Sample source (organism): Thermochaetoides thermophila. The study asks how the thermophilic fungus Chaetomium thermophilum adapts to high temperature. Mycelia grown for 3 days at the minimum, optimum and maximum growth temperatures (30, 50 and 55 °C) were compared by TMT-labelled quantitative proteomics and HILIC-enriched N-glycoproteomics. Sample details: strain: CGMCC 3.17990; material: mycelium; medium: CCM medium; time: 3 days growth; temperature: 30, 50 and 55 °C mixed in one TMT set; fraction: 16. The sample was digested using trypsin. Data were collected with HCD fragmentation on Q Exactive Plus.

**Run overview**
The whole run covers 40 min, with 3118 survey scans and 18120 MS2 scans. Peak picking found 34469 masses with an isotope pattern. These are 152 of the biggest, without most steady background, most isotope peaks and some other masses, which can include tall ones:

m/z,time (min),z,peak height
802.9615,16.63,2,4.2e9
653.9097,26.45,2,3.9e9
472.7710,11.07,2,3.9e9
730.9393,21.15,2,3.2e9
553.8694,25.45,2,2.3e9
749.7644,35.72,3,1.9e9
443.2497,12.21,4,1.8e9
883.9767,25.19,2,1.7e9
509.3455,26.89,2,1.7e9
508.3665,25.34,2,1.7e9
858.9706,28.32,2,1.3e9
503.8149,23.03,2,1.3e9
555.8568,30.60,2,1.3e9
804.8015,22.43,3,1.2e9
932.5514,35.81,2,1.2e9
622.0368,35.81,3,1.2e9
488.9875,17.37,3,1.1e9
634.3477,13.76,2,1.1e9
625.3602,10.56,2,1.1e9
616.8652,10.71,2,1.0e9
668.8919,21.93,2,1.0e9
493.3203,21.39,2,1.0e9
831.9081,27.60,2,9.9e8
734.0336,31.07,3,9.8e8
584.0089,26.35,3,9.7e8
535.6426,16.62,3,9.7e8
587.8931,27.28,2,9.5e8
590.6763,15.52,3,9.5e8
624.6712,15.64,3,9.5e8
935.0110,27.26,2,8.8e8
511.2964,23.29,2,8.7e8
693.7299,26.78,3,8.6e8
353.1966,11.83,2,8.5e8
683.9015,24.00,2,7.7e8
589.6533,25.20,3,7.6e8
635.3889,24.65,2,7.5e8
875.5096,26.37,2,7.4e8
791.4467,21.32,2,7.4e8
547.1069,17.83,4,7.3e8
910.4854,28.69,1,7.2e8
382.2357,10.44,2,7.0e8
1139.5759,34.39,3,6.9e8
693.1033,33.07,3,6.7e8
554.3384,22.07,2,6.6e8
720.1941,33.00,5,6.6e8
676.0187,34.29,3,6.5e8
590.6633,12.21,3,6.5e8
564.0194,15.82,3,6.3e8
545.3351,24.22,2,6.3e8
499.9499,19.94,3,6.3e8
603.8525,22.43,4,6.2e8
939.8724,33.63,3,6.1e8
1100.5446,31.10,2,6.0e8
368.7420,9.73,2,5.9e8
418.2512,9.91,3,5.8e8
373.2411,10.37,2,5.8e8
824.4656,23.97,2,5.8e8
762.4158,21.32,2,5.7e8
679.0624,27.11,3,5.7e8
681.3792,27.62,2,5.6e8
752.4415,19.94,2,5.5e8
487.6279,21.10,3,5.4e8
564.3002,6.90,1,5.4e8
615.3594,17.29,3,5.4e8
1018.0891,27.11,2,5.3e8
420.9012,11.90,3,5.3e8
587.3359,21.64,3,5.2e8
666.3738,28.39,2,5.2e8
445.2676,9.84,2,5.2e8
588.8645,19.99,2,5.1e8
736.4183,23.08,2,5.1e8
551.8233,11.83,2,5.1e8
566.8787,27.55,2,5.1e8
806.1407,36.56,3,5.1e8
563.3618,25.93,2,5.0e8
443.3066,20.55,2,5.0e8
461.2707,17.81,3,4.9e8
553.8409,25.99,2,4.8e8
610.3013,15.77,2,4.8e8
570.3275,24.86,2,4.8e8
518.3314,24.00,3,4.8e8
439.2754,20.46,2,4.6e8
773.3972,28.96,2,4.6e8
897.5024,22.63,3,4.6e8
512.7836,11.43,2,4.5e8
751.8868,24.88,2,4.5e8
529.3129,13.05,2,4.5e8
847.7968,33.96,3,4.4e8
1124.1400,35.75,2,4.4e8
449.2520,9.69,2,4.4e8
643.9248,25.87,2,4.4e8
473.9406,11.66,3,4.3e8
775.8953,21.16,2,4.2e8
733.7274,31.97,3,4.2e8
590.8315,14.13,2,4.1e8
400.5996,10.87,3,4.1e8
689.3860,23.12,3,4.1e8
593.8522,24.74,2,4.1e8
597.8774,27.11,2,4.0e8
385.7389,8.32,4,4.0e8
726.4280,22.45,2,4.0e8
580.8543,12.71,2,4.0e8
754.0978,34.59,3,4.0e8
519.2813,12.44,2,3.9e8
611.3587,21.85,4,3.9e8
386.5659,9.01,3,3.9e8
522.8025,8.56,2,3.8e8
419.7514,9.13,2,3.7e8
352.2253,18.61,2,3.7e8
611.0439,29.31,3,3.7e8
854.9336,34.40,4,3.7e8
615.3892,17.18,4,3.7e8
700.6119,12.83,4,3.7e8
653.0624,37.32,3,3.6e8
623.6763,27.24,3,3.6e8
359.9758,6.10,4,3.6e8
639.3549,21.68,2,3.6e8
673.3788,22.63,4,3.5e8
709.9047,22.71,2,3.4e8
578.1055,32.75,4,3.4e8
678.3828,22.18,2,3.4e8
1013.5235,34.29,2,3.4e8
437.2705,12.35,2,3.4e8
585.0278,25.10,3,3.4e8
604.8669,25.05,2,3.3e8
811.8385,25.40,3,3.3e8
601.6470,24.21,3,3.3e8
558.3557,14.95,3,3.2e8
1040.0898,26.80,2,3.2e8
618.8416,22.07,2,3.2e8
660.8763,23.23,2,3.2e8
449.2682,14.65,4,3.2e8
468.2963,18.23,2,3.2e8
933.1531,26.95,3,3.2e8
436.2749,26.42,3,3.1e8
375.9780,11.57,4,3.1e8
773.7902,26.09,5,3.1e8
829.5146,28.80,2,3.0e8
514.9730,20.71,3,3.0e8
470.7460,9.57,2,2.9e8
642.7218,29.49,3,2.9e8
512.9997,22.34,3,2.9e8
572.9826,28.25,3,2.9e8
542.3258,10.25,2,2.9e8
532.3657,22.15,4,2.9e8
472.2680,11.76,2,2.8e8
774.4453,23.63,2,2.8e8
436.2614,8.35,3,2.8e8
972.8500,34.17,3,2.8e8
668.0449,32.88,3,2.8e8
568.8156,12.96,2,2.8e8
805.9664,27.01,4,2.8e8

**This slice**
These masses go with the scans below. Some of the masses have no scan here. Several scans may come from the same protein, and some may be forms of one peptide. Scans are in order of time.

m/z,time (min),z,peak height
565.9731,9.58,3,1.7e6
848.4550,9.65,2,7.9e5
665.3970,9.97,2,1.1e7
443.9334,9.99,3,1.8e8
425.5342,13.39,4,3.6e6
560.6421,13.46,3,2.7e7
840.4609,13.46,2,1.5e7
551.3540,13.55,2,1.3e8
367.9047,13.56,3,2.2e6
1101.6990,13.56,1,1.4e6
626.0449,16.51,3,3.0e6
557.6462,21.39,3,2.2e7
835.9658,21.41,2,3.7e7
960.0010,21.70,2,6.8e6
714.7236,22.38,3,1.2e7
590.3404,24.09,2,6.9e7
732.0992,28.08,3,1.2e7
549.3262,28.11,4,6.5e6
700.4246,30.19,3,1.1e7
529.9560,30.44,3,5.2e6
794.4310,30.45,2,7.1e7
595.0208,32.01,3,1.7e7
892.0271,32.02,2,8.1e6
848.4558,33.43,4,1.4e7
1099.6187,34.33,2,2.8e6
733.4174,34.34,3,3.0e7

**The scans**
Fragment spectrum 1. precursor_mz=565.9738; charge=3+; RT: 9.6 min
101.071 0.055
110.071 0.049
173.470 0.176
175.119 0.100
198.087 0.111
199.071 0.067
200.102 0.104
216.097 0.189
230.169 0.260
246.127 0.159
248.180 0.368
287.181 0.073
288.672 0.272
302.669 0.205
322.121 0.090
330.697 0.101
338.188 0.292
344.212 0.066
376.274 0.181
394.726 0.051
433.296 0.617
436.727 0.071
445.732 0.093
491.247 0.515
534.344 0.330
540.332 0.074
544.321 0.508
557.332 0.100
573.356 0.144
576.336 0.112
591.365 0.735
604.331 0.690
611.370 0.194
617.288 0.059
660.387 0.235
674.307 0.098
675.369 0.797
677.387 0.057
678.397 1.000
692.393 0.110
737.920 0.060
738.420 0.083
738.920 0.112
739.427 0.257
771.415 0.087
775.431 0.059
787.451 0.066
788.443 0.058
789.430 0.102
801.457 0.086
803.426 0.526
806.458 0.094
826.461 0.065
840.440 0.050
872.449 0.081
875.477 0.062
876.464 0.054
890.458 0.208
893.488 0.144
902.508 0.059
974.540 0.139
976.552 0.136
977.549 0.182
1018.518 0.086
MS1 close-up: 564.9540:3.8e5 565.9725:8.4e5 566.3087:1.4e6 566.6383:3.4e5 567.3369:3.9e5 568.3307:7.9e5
Rank 1: (tmt)-NM(ox)IAQSQSGTGK(tmt) (99%)
Annotation: 101.071 imm(Q), 198.087 int. QS-18, 200.102 int. AQ, 216.097 int. QS, 230.169 tag ion, 287.181 y4-18(2+), 330.697 y5-18(2+), 344.212 b1, 376.274 y1, 394.726 y6-18(2+), 433.296 y2, 491.247 b2, 534.344 y3, 540.332 b3-64, 573.356 y4-18, 576.336 a3, 591.365 y4, 604.331 b3, 611.370 b4-64, 660.387 y5-18, 675.369 b4, 678.397 y5, 739.427 b5-64, 775.431 a5, 788.443 y6-18, 789.430 y6-17, 803.426 b5, 806.458 y6, 826.461 b6-64, 872.449 b6-18, 875.477 y7-18, 876.464 y7-17, 890.458 b6, 893.488 y7, 1018.518 b7

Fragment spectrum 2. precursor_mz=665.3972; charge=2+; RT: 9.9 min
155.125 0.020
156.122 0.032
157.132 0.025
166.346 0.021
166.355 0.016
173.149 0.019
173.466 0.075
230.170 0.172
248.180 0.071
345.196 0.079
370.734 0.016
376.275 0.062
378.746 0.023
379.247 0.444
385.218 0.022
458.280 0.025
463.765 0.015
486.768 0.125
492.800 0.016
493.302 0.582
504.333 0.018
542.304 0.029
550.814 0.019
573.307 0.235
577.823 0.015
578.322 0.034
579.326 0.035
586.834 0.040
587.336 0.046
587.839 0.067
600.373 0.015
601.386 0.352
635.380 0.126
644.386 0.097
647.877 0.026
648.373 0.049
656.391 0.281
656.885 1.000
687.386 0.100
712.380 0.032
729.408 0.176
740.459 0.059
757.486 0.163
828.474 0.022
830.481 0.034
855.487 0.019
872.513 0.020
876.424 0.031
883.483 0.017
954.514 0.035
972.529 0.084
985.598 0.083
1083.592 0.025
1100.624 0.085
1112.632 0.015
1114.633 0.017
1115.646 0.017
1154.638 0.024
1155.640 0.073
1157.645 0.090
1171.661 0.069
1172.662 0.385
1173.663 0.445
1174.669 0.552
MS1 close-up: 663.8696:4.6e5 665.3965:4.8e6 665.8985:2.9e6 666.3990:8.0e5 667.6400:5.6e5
Rank 1: (tmt)-DLDRPGAK(tmt) (99%)
Annotation: 230.170 tag ion, 345.196 b1, 370.734 y5-17(2+), 376.275 y1, 379.247 y5(2+), 385.218 int. LDR, 458.280 b2, 493.302 y7(2+), 504.333 y3, 573.307 b3, 601.386 y4, 656.391 p-18(2+), 656.885 p-17(2+), 712.380 b4-17, 729.408 b4, 740.459 y5-17, 757.486 y5, 855.487 y6-17, 872.513 y6, 883.483 b6, 954.514 b7, 985.598 y7

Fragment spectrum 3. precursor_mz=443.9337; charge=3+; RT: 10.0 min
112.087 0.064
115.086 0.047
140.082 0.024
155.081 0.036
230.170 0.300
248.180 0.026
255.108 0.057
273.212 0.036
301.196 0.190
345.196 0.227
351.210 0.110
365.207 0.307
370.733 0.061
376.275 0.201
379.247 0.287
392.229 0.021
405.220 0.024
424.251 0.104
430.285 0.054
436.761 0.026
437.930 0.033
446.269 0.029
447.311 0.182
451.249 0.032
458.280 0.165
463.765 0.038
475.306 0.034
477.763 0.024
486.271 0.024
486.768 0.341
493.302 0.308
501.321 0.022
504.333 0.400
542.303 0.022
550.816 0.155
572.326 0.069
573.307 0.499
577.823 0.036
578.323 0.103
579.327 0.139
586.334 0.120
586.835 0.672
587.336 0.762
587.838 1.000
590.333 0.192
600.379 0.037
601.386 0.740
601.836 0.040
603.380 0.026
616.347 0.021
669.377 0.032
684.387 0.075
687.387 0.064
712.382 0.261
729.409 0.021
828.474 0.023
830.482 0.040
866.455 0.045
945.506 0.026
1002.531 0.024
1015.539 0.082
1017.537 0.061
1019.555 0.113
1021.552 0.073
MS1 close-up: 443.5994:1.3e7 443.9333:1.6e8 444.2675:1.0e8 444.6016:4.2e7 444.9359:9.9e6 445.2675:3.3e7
The same neutral mass as scan 2, in a different charge state and at about the same time. The peaks in common include scan 2's b2, b3, b4, y1, y3, y4, y5(2+) and y7(2+).
Rank 1: (tmt)-DLDRPGAK(tmt) (99%)
Annotation: 112.087 imm(R-17), 155.081 int. PG, 230.170 tag ion, 301.196 y4(2+), 345.196 b1, 365.207 b4(2+), 370.733 y5-17(2+), 376.275 y1, 379.247 y5(2+), 405.220 b5-17(2+), 430.285 a2, 436.761 y6(2+), 437.930 p-18(3+), 447.311 y2, 458.280 b2, 477.763 b7(2+), 493.302 y7(2+), 504.333 y3, 573.307 b3, 601.386 y4, 712.382 b4-17, 729.409 b4, 866.455 b6-17

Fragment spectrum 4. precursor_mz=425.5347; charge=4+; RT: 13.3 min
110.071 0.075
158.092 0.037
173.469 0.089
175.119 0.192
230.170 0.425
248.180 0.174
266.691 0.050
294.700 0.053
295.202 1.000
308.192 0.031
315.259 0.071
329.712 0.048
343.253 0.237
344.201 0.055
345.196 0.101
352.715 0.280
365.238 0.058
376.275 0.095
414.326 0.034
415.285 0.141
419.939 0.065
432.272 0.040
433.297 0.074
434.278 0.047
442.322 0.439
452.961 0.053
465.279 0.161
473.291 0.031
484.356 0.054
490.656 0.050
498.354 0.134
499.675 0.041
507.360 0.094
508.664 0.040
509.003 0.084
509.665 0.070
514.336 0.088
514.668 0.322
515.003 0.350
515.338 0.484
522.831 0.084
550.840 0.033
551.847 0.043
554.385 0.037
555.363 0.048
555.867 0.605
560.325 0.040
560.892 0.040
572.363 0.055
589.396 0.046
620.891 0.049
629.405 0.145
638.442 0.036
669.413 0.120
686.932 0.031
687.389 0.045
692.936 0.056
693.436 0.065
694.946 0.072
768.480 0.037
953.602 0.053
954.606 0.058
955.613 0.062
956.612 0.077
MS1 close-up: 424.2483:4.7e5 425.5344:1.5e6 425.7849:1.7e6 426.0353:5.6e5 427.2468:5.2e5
Rank 1: (tmt)-LVPVK(tmt)N(deam)GK(tmt)R (99%)
Annotation: 158.092 y1-17, 175.119 y1, 230.170 tag ion, 266.691 y2(2+), 295.202 y3(2+), 315.259 a1, 343.253 b1, 344.201 y4-17(2+), 352.715 y4(2+), 414.326 a2, 415.285 int. GK(tmt), 419.939 y7(3+), 442.322 b2, 452.961 y8(3+), 473.291 int. K(tmt)N(deam), 498.354 b5(2+), 509.003 b8(3+), 522.831 y5-17(2+), 554.385 int. PVK(tmt), 555.867 b6(2+), 572.363 int. VK(tmt)N(deam), 589.396 y3, 620.891 y7-17(2+), 629.405 y7(2+), 638.442 b4, 669.413 int. PVK(tmt)N(deam)

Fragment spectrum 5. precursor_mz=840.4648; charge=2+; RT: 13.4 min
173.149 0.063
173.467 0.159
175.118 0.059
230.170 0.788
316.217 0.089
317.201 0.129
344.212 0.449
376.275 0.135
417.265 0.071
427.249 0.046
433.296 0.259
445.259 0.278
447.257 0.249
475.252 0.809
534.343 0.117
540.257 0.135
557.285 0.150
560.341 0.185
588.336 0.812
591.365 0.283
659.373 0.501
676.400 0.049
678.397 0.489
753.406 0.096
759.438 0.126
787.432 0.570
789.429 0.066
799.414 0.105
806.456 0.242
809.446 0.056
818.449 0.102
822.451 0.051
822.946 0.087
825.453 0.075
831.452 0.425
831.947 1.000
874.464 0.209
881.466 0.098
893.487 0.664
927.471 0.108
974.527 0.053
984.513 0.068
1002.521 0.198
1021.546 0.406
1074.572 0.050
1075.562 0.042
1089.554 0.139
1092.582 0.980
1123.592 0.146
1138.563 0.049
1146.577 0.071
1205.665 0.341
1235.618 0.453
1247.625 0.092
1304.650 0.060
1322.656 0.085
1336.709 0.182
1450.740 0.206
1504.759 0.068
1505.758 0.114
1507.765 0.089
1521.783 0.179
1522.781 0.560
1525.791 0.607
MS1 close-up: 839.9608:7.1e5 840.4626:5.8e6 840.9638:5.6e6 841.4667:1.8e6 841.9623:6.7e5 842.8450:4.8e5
Against scan 1, the neutral mass is about 15.98 Da lighter. The peaks in common include scan 1's b1, y1, y2, y3, y4, y5, y6 and y7. Shifted by that mass: that scan's b2 to 475.252, b3 to 588.336, b4 to 659.373, b5 to 787.432, b6 to 874.464.
Rank 1: (tmt)-NMIAQSQSGTGK(tmt) (90%)
Annotation: 230.170 tag ion, 316.217 a1, 344.212 b1, 376.275 y1, 433.296 y2, 447.257 a2, 475.252 b2, 534.343 y3, 560.341 a3, 588.336 b3, 591.365 y4, 659.373 b4, 678.397 y5, 759.438 a5, 787.432 b5, 789.429 y6-17, 806.456 y6, 831.452 p-18(2+), 831.947 p-17(2+), 874.464 b6, 893.487 y7, 974.527 a7, 984.513 b7-18, 1002.521 b7, 1021.546 y8, 1074.572 y9-18, 1075.562 y9-17, 1089.554 b8, 1092.582 y9, 1146.577 b9, 1205.665 y10, 1247.625 b10, 1304.650 b11, 1336.709 y11

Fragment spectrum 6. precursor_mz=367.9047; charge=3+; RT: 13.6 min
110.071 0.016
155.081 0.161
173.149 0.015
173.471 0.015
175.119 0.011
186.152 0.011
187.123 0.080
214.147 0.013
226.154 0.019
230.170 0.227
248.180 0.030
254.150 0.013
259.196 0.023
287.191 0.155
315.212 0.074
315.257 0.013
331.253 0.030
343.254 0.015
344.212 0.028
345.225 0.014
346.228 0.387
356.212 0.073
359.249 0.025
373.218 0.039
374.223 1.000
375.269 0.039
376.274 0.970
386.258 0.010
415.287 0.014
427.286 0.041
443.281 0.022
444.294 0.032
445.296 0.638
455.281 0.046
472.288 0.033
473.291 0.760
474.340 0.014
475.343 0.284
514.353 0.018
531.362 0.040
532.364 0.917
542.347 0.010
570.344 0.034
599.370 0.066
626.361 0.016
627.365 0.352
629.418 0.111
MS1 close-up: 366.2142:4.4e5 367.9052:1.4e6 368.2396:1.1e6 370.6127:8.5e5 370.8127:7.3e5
Rank 1: (tmt)-GSVPGVK(tmt) (99%)
Annotation: 155.081 int. PG, 230.170 tag ion, 254.150 int. VPG, 259.196 a1, 287.191 b1, 315.212 y4(2+), 346.228 a2, 356.212 b2-18, 359.249 y1-17, 374.223 b2, 376.274 y1, 445.296 a3, 455.281 b3-18, 473.291 b3, 475.343 y2, 514.353 y3-18, 532.364 y3, 542.347 a4, 570.344 b4, 599.370 a5, 627.365 b5, 629.418 y4

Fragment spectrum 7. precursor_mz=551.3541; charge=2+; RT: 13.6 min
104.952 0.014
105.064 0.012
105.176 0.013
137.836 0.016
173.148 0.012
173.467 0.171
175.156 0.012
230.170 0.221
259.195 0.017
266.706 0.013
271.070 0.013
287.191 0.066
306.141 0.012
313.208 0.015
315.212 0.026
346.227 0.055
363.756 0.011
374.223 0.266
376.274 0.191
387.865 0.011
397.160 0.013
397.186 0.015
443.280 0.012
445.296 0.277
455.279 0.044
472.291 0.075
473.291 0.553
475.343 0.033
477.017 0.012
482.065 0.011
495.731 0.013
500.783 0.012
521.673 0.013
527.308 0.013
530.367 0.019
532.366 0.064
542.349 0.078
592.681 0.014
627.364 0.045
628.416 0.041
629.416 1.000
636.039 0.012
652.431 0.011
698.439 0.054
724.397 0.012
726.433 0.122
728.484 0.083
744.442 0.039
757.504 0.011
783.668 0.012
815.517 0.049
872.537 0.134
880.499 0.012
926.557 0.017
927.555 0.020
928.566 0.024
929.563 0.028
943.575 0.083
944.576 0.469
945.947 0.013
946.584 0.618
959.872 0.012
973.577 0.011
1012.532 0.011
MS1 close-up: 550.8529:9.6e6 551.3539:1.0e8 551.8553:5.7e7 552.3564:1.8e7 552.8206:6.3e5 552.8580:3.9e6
Same neutral mass as scan 6, in a different charge state and at about the same time. The peaks in common include that scan's b2, b3, b5, y1, y2, y3, y4 and y4(2+).
Rank 1: (tmt)-GSVPGVK(tmt) (99%)
Annotation: 230.170 tag ion, 259.195 a1, 287.191 b1, 315.212 y4(2+), 346.227 a2, 374.223 b2, 376.274 y1, 445.296 a3, 455.279 b3-18, 473.291 b3, 475.343 y2, 532.366 y3, 542.349 p-18(2+), 627.364 b5, 629.416 y4, 698.439 a6, 726.433 b6, 728.484 y5, 815.517 y6

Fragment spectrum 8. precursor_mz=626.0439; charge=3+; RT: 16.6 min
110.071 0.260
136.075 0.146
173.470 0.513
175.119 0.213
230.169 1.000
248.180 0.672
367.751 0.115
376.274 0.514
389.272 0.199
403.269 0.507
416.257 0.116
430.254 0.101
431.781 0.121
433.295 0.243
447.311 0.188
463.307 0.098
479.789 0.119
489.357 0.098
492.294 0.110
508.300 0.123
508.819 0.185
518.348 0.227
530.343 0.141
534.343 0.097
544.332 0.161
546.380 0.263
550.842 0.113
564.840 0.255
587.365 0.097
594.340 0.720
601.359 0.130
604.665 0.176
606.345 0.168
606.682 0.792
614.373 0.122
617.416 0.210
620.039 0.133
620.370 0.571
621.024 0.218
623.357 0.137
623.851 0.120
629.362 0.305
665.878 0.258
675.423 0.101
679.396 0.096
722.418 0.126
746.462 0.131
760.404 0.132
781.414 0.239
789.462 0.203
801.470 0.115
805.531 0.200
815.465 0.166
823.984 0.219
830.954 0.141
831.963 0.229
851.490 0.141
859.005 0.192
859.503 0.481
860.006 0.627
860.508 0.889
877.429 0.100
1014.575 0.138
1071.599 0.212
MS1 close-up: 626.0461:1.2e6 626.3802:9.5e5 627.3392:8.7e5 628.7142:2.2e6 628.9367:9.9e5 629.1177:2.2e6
Rank 1: (tmt)-K(tmt)FAPNANE(cam)IK(tmt) (50%)
Annotation: 230.169 tag ion, 367.751 b2(2+), 376.274 y1, 403.269 b3(2+), 489.357 y2, 508.819 b5(2+), 544.332 b6(2+), 601.359 b7(2+), 620.039 p-18(3+), 620.370 p-17(3+), 675.423 y3, 789.462 y4, 805.531 b3, 860.508 y5, 1071.599 y7

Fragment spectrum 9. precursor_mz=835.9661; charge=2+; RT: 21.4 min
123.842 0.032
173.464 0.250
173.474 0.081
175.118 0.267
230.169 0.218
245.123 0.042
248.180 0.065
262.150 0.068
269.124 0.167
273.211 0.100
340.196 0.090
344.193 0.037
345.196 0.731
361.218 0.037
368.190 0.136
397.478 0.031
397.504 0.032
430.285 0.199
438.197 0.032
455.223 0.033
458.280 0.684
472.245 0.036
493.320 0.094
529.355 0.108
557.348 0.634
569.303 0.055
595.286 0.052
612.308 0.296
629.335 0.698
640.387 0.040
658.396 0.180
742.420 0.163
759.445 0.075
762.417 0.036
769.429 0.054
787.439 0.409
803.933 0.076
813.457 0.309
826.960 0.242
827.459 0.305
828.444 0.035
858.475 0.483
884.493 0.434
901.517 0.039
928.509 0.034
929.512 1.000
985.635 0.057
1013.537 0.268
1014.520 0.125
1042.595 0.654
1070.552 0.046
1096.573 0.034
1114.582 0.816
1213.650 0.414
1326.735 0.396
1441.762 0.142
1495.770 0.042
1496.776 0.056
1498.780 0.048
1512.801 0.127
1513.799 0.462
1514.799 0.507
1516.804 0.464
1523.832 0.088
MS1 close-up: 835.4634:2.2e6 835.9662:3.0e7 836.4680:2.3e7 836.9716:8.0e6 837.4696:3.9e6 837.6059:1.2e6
Rank 1: (tmt)-DLVTEAAIPGNVSR (99%)
Annotation: 175.118 y1, 230.169 tag ion, 245.123 y2-17, 262.150 y2, 269.124 int. PGN, 344.193 y3-17, 345.196 b1, 361.218 y3, 368.190 int. PGNV, 430.285 a2, 455.223 int. PGNVS, 458.280 b2, 529.355 a3, 557.348 b3, 612.308 y6-17, 629.335 y6, 640.387 b4-18, 658.396 b4, 742.420 y7, 759.445 a5, 769.429 b5-18, 787.439 b5, 813.457 y8, 826.960 p-18(2+), 827.459 p-17(2+), 858.475 b6, 884.493 y9, 901.517 a7, 929.512 b7, 1013.537 y10, 1042.595 b8, 1096.573 y11-18, 1114.582 y11, 1213.650 y12, 1326.735 y13

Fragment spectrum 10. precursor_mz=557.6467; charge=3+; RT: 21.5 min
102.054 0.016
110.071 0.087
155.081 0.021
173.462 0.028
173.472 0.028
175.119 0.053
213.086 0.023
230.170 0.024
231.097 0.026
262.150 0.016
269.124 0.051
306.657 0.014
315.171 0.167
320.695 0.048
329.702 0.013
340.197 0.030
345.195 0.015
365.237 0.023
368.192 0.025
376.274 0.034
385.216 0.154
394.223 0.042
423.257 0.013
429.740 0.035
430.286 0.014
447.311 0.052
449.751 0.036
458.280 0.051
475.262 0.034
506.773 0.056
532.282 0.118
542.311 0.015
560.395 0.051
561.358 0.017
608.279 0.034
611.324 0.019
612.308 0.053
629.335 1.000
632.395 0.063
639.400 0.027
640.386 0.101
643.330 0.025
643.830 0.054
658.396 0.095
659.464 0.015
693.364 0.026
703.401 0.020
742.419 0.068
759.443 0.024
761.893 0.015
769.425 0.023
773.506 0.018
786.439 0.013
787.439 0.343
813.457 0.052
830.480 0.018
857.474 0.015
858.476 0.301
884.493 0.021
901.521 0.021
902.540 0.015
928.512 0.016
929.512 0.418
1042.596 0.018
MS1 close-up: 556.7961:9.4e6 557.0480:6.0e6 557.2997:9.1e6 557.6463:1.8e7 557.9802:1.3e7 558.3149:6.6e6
Same neutral mass as scan 9, in a different charge state and at about the same time. The peaks in common include scan 9's b7, b8, y1, y2, y6, y7, y8 and y9.
Rank 1: (tmt)-DLVTEAAIPGNVSR (99%)
Annotation: 102.054 imm(E), 155.081 int. PG, 175.119 y1, 213.086 int. TE-18, 230.170 tag ion, 231.097 int. TE, 262.150 y2, 269.124 int. PGN, 306.657 y6-17(2+), 315.171 y6(2+), 345.195 b1, 368.192 int. PGNV, 430.286 a2, 458.280 b2, 475.262 y4, 532.282 y5, 611.324 y6-18, 612.308 y6-17, 629.335 y6, 640.386 b4-18, 658.396 b4, 742.419 y7, 759.443 a5, 769.425 b5-18, 787.439 b5, 813.457 y8, 830.480 a6, 858.476 b6, 884.493 y9, 901.521 a7, 929.512 b7, 1042.596 b8

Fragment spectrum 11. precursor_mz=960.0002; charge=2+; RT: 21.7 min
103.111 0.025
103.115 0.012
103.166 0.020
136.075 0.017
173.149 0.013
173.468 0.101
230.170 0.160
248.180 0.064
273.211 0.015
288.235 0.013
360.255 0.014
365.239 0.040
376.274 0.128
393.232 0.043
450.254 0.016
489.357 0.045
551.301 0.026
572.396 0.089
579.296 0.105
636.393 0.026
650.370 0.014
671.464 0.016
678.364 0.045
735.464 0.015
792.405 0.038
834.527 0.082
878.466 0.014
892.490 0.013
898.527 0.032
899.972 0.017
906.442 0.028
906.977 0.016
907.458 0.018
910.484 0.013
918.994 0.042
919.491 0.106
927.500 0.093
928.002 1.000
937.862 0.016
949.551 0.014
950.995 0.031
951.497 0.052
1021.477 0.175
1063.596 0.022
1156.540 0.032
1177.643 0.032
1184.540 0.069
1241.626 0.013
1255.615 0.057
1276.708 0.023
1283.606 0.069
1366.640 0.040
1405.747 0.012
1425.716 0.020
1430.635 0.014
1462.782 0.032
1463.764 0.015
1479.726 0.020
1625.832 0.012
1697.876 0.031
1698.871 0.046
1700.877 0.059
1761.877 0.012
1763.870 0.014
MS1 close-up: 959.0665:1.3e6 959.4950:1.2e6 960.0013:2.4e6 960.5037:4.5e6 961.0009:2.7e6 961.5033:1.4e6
Rank 1: (tmt)-YGEVNNDYVM(ox)IK(tmt) (99%)
Annotation: 136.075 imm(Y), 230.170 tag ion, 365.239 a1, 376.274 y1, 393.232 b1, 450.254 b2, 489.357 y2, 551.301 a3, 572.396 y3-64, 579.296 b3, 636.393 y3, 650.370 a4, 671.464 y4-64, 678.364 b4, 735.464 y4, 792.405 b5, 834.527 y5-64, 898.527 y5, 906.442 b6, 928.002 p-64(2+), 949.551 y6-64, 950.995 p-18(2+), 951.497 p-18(2+) iso1, 1021.477 b7, 1063.596 y7-64, 1156.540 a8, 1177.643 y8-64, 1184.540 b8, 1241.626 y8, 1255.615 a9, 1276.708 y9-64, 1283.606 b9, 1366.640 b10-64, 1405.747 y10-64, 1430.635 b10, 1479.726 b11-64

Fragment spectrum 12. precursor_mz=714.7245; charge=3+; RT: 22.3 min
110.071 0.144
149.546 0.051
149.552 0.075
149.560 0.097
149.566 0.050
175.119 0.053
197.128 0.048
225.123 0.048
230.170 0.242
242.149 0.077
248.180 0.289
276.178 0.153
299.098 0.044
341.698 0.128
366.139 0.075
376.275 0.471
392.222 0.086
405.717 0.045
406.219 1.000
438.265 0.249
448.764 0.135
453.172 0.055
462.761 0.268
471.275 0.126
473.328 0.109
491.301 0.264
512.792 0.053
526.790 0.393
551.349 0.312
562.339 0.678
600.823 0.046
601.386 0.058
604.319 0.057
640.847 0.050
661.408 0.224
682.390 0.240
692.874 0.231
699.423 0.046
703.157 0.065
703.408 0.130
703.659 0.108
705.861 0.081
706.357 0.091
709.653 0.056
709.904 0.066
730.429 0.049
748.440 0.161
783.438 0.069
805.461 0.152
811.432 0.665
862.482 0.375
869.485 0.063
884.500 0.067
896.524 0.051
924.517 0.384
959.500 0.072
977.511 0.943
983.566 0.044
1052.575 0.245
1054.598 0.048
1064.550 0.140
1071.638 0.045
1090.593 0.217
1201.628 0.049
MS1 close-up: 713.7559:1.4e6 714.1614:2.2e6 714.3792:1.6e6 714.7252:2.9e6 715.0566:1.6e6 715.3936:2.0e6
Rank 1: (tmt)-AHLMEIQIN(deam)GGSVADK(tmt) (99%)
Annotation: 110.071 imm(H), 230.170 tag ion, 242.149 int. IQ, 276.178 b3(2+), 341.698 b4(2+), 376.275 y1, 406.219 b5(2+), 438.265 b2, 462.761 b6(2+), 491.301 y2, 526.790 b7(2+), 551.349 b3, 562.339 y3, 600.823 y10-18(2+), 640.847 b9(2+), 661.408 y4, 682.390 b4, 730.429 y5-18, 748.440 y5, 783.438 a5, 805.461 y6, 811.432 b5, 862.482 y7, 896.524 a6, 924.517 b6, 959.500 y8-18, 977.511 y8, 1052.575 b7, 1090.593 y9, 1201.628 y10-17

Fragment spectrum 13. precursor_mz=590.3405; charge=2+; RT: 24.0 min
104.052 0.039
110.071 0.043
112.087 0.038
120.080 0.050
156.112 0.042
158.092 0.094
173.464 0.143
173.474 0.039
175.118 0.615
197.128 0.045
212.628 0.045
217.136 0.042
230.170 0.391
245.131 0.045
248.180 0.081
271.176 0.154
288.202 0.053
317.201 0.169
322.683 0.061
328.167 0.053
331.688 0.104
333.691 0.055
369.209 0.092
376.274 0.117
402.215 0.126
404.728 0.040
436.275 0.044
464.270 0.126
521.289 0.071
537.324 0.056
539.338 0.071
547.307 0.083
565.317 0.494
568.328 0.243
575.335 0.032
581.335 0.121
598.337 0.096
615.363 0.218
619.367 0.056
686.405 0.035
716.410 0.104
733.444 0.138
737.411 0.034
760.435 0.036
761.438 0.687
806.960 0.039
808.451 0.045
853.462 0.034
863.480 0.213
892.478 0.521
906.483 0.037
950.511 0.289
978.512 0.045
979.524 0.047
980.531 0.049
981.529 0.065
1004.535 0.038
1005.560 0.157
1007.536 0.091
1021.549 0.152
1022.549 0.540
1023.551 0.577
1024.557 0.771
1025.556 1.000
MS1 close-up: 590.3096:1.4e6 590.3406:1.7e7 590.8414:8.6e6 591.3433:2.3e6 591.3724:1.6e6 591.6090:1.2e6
Rank 1: (tmt)-SFTPVMLR (99%)
Annotation: 104.052 imm(M), 112.087 imm(R-17), 120.080 imm(F), 158.092 y1-17, 175.118 y1, 197.128 int. PV, 217.136 int. ML-28, 230.170 tag ion, 245.131 int. ML, 271.176 y2-17, 288.202 y2, 317.201 b1, 328.167 int. PVM, 402.215 y3-17, 436.275 a2, 464.270 b2, 537.324 a3, 547.307 b3-18, 565.317 b3, 581.335 p-18(2+), 598.337 y5-17, 615.363 y5, 716.410 y6, 733.444 a5, 761.438 b5, 863.480 y7, 892.478 b6, 1005.560 b7

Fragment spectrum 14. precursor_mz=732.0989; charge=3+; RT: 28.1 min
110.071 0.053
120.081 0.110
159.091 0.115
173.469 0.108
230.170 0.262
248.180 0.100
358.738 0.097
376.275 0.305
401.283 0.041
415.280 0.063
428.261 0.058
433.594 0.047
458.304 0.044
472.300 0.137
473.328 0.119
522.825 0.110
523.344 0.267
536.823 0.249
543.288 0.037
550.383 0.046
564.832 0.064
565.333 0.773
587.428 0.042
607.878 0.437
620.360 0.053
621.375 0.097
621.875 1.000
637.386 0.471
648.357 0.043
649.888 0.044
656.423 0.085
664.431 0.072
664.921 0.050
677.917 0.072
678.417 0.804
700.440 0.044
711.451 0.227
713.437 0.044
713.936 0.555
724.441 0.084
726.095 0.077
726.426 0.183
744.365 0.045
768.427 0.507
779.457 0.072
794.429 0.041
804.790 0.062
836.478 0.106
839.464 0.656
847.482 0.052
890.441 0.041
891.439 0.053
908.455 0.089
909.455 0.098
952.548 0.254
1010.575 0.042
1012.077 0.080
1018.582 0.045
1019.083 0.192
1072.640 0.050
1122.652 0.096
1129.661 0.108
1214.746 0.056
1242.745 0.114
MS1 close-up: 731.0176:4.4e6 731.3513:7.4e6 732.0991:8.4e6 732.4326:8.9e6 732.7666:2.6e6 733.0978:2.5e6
Rank 1: (tmt)-K(tmt)ELNEGLLAMNFK(tmt) (99%)
Annotation: 120.081 imm(F), 230.170 tag ion, 358.738 b2(2+), 376.275 y1, 415.280 b3(2+), 472.300 b4(2+), 523.344 y2, 536.823 b5(2+), 565.333 b6(2+), 587.428 b1, 620.360 y3-17, 621.875 b7(2+), 637.386 y3, 678.417 b8(2+), 713.936 b9(2+), 726.095 p-18(3+), 726.426 p-17(3+), 768.427 y4, 779.457 b10(2+), 836.478 b11(2+), 839.464 y5, 952.548 y6, 1072.640 b5, 1122.652 y8, 1129.661 b6, 1214.746 a7, 1242.745 b7

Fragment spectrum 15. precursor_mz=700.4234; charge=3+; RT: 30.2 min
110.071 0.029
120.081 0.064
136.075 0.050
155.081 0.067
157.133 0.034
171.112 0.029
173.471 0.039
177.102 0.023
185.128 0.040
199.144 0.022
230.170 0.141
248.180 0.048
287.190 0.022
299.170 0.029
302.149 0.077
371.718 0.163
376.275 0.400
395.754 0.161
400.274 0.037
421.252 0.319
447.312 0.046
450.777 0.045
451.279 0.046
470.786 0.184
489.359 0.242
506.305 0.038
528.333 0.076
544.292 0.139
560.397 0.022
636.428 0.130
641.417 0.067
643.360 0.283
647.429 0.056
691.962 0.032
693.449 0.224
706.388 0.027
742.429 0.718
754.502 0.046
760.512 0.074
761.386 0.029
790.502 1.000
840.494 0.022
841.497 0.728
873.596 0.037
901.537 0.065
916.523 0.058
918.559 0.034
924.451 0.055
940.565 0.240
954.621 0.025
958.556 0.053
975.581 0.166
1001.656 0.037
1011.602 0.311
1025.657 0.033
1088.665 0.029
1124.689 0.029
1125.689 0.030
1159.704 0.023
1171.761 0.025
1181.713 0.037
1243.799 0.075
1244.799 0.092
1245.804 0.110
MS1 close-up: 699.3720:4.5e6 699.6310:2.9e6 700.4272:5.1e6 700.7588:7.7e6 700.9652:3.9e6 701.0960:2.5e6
Rank 1: (tmt)-QADVVVVAIGQPGFIK(tmt) (99%)
Annotation: 120.081 imm(F), 155.081 int. PG, 157.133 int. AI-28, 171.112 int. VA, 185.128 int. AI, 199.144 int. VV, 230.170 tag ion, 299.170 int. IGQ, 302.149 int. PGF, 376.275 y1, 395.754 y5(2+), 489.359 y2, 544.292 b3, 636.428 y3, 643.360 b4, 693.449 y4, 742.429 b5, 790.502 y5, 841.497 b6, 901.537 y6-17, 918.559 y6, 940.565 b7, 958.556 y7-17, 975.581 y7, 1011.602 b8, 1088.665 y8, 1124.689 b9, 1125.689 b9 iso1, 1159.704 y9, 1181.713 b10
Probable co-eluting peptide: (tmt)-GLQILSLAK(tmt), charge 2, m/z 700.96; its peaks: 400.274 b2, 447.312 y2, 528.333 b3, 560.397 y3, 641.417 b4, 647.429 y4, 754.502 b5, 760.512 y5, 873.596 y6, 954.621 b7, 1001.656 y7, 1025.657 b8

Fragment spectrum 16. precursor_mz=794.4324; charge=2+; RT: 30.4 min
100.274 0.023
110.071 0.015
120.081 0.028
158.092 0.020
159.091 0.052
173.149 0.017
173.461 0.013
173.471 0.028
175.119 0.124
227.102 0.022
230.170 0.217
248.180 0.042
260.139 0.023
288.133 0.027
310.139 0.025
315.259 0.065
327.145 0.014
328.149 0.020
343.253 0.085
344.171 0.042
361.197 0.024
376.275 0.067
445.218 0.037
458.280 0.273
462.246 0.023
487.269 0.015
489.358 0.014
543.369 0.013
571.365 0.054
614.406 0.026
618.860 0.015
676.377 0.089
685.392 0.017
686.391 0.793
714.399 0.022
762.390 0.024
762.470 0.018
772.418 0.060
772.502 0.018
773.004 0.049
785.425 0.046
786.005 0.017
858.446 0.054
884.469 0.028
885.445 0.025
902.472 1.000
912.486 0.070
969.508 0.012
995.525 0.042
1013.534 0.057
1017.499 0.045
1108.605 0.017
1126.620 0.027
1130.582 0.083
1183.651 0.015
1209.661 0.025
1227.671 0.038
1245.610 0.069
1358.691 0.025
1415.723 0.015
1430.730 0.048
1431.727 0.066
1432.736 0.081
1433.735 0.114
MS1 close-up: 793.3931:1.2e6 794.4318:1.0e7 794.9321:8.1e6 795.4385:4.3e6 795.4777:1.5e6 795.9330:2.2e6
Rank 1: (tmt)-LDIDPETITWR (99%)
Annotation: 158.092 y1-17, 159.091 imm(W), 175.119 y1, 227.102 int. PE, 230.170 tag ion, 260.139 int. TW-28, 288.133 int. TW, 310.139 int. PET-18, 315.259 a1, 328.149 int. PET, 343.253 b1, 344.171 y2-17, 361.197 y2, 445.218 y3-17, 458.280 b2, 462.246 y3, 543.369 a3, 571.365 b3, 676.377 y5, 686.391 b4, 785.425 p-18(2+), 884.469 y7-18, 885.445 y7-17, 902.472 y7, 912.486 b6, 995.525 b7-18, 1013.534 b7, 1017.499 y8, 1108.605 b8-18, 1126.620 b8, 1130.582 y9, 1209.661 b9-18, 1227.671 b9, 1245.610 y10

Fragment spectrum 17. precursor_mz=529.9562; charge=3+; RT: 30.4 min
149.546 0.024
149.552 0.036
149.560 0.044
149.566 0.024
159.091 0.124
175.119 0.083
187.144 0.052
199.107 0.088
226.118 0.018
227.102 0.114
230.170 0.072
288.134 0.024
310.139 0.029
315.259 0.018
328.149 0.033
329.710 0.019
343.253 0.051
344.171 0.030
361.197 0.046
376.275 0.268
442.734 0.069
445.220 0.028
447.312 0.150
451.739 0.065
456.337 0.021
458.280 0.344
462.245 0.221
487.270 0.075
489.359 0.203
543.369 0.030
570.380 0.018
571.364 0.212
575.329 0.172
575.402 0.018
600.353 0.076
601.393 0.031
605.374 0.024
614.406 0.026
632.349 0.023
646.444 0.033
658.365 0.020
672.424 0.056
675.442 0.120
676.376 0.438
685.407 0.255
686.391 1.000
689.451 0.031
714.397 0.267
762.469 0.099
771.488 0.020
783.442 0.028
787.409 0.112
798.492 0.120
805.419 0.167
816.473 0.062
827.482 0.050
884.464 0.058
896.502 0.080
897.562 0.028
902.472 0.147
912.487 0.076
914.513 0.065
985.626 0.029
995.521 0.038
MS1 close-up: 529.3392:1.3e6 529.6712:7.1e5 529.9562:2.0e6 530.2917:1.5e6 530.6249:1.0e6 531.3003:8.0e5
The same neutral mass as scan 16, in a different charge state and at about the same time. Shared peaks include scan 16's b3, b4, b6, y1, y2, y3, y5 and y7.
Rank 1: (tmt)-LDIDPETITWR (99%)
Annotation: 159.091 imm(W), 175.119 y1, 199.107 int. PE-28, 227.102 int. PE, 230.170 tag ion, 288.134 int. TW, 310.139 int. PET-18, 315.259 a1, 328.149 int. PET, 343.253 b1, 344.171 y2-17, 361.197 y2, 442.734 y7-18(2+), 445.220 y3-17, 451.739 y7(2+), 458.280 b2, 462.245 y3, 543.369 a3, 571.364 b3, 575.329 y4, 658.365 y5-18, 676.376 y5, 686.391 b4, 783.442 b5, 787.409 y6-18, 805.419 y6, 884.464 y7-18, 902.472 y7, 912.487 b6, 995.521 b7-18
Probable co-eluting peptide: (tmt)-QELNISWLK(tmt), charge 3, m/z 530.32; its peaks: 376.275 y1, 487.270 b2, 489.359 y2, 600.353 b3, 675.442 y3, 714.397 b4, 762.469 y4, 827.482 b5, 914.513 b6

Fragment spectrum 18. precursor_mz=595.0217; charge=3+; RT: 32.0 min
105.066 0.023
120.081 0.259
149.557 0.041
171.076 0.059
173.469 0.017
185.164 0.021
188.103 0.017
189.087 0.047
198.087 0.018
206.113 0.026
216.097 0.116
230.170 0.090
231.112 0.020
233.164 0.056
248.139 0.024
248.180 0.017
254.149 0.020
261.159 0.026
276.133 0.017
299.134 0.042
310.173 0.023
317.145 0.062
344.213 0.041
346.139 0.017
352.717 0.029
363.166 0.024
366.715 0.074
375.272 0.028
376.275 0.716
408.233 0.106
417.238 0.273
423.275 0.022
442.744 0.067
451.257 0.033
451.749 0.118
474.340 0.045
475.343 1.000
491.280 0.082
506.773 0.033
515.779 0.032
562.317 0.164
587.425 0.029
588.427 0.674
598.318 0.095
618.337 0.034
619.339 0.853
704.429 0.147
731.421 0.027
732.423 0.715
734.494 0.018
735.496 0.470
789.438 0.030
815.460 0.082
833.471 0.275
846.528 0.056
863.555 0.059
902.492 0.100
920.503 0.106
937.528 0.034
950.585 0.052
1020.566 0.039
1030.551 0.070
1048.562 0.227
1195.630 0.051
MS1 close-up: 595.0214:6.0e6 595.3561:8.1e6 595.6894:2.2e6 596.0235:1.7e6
Rank 1: (tmt)-NFAGITSQFLVK(tmt) (99%)
Annotation: 120.081 imm(F), 171.076 int. TS-18, 188.103 int. SQ-28, 189.087 int. TS, 198.087 int. SQ-18, 216.097 int. SQ, 230.170 tag ion, 233.164 int. FL-28, 248.139 int. QF-28, 261.159 int. FL, 276.133 int. QF, 299.134 int. TSQ-18, 317.145 int. TSQ, 344.213 b1, 363.166 int. SQF, 376.275 y1, 475.343 y2, 491.280 b2, 562.317 b3, 588.427 y3, 619.339 b4, 704.429 a5, 732.423 b5, 735.496 y4, 815.460 b6-18, 833.471 b6, 846.528 y5-17, 863.555 y5, 902.492 b7-18, 920.503 b7, 950.585 y6, 1020.566 a8, 1030.551 b8-18, 1048.562 b8, 1195.630 b9

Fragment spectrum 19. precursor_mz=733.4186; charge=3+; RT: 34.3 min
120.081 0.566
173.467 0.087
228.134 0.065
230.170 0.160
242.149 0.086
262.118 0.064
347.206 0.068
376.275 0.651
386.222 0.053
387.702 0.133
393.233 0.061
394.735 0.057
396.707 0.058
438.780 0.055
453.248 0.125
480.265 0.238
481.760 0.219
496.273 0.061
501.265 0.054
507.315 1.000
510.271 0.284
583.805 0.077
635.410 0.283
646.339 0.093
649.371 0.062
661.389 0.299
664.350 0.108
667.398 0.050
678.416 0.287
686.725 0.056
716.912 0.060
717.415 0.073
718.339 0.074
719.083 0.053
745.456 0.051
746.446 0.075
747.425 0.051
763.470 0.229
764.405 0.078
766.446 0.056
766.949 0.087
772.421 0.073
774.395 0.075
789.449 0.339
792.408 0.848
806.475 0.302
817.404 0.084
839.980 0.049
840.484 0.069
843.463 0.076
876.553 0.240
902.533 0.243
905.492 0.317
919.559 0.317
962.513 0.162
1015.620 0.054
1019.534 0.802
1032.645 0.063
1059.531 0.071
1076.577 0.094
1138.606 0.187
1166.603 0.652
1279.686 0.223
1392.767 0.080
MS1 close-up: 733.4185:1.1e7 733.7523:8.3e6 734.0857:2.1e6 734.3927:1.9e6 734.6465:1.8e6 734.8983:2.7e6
Rank 1: (tmt)-NNTDLLHEIITSLEK(tmt) (90%)
Annotation: 230.170 tag ion, 376.275 y1, 394.735 y5-18(2+), 510.271 b7-18(2+), 583.805 b8(2+), 747.425 b11(2+), 789.449 y5-17, 806.475 y5, 902.533 y6-17, 919.559 y6, 1015.620 y7-17, 1019.534 b7-18, 1032.645 y7, 1138.606 a8, 1166.603 b8, 1279.686 b9, 1392.767 b10

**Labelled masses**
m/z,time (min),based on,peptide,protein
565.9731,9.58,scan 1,(tmt)-NM(ox)IAQSQSGTGK(tmt),RNA helicase (G0SDN5)
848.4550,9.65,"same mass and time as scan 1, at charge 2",(tmt)-NM(ox)IAQSQSGTGK(tmt),RNA helicase (G0SDN5)
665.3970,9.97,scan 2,(tmt)-DLDRPGAK(tmt),Large ribosomal subunit protein uL3 (G0RXW1)
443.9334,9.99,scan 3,(tmt)-DLDRPGAK(tmt),Large ribosomal subunit protein uL3 (G0RXW1)
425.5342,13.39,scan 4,(tmt)-LVPVK(tmt)N(deam)GK(tmt)R,"C-1-tetrahydrofolate synthase, cytoplasmic (G0S9H4)"
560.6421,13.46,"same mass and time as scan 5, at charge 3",(tmt)-NMIAQSQSGTGK(tmt),RNA helicase (G0SDN5)
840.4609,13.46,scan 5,(tmt)-NMIAQSQSGTGK(tmt),RNA helicase (G0SDN5)
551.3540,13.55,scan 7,(tmt)-GSVPGVK(tmt),Large ribosomal subunit protein uL3 (G0RXW1)
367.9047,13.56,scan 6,(tmt)-GSVPGVK(tmt),Large ribosomal subunit protein uL3 (G0RXW1)
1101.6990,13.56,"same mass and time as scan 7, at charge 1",(tmt)-GSVPGVK(tmt),Large ribosomal subunit protein uL3 (G0RXW1)
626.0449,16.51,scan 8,(tmt)-K(tmt)FAPNANE(cam)IK(tmt) (uncertain),"RNA helicase (G0SDN5), if the peptide is right"
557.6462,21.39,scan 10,(tmt)-DLVTEAAIPGNVSR,RNA helicase (G0SDN5)
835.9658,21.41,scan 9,(tmt)-DLVTEAAIPGNVSR,RNA helicase (G0SDN5)
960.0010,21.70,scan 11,(tmt)-YGEVNNDYVM(ox)IK(tmt),Large ribosomal subunit protein uL3 (G0RXW1)
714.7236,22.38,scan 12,(tmt)-AHLMEIQIN(deam)GGSVADK(tmt),Large ribosomal subunit protein uL3 (G0RXW1)
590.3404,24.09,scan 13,(tmt)-SFTPVMLR,"C-1-tetrahydrofolate synthase, cytoplasmic (G0S9H4)"
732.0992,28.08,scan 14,(tmt)-K(tmt)ELNEGLLAMNFK(tmt),RNA helicase (G0SDN5)
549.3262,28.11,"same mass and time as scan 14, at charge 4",(tmt)-K(tmt)ELNEGLLAMNFK(tmt),RNA helicase (G0SDN5)
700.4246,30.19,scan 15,(tmt)-QADVVVVAIGQPGFIK(tmt),"C-1-tetrahydrofolate synthase, cytoplasmic (G0S9H4)"
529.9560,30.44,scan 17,(tmt)-LDIDPETITWR,"C-1-tetrahydrofolate synthase, cytoplasmic (G0S9H4)"
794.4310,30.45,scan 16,(tmt)-LDIDPETITWR,"C-1-tetrahydrofolate synthase, cytoplasmic (G0S9H4)"
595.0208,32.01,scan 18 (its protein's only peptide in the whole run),(tmt)-NFAGITSQFLVK(tmt),"Dol-P-Glc:Glc(2)Man(9)GlcNAc(2)-PP-Dol alpha-1,2-glucosyltransferase (G0S7Z5) (rests on one peptide)"
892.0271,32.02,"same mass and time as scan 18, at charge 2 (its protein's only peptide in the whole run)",(tmt)-NFAGITSQFLVK(tmt),"Dol-P-Glc:Glc(2)Man(9)GlcNAc(2)-PP-Dol alpha-1,2-glucosyltransferase (G0S7Z5) (rests on one peptide)"
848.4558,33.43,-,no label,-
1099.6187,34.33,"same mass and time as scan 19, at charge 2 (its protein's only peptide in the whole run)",(tmt)-NNTDLLHEIITSLEK(tmt),Putative ankyrin repeat protein (G0S1V9) (rests on one peptide)
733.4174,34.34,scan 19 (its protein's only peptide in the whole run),(tmt)-NNTDLLHEIITSLEK(tmt),Putative ankyrin repeat protein (G0S1V9) (rests on one peptide)

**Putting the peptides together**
- Scans 1, 5, 9, 10 and 14: 3 peptides of RNA helicase (CTHT_0052410, G0SDN5, Chaetomium thermophilum). These scans cover residues 181-193, 213-224 and 272-285 of its 580 residues. Scan 8 may belong here too.
- Scans 2, 3, 6, 7, 11 and 12: 4 peptides of Large ribosomal subunit protein uL3 (CTHT_0004490, G0RXW1, Chaetomium thermophilum). These scans cover residues 59-66, 177-192 and 315-333 of its 392 residues.
- Scans 4, 13, 15, 16 and 17: 4 peptides of C-1-tetrahydrofolate synthase, cytoplasmic (CTHT_0045900, G0S9H4, Chaetomium thermophilum). These scans cover residues 339-354, 608-624 and 650-660 of its 1074 residues.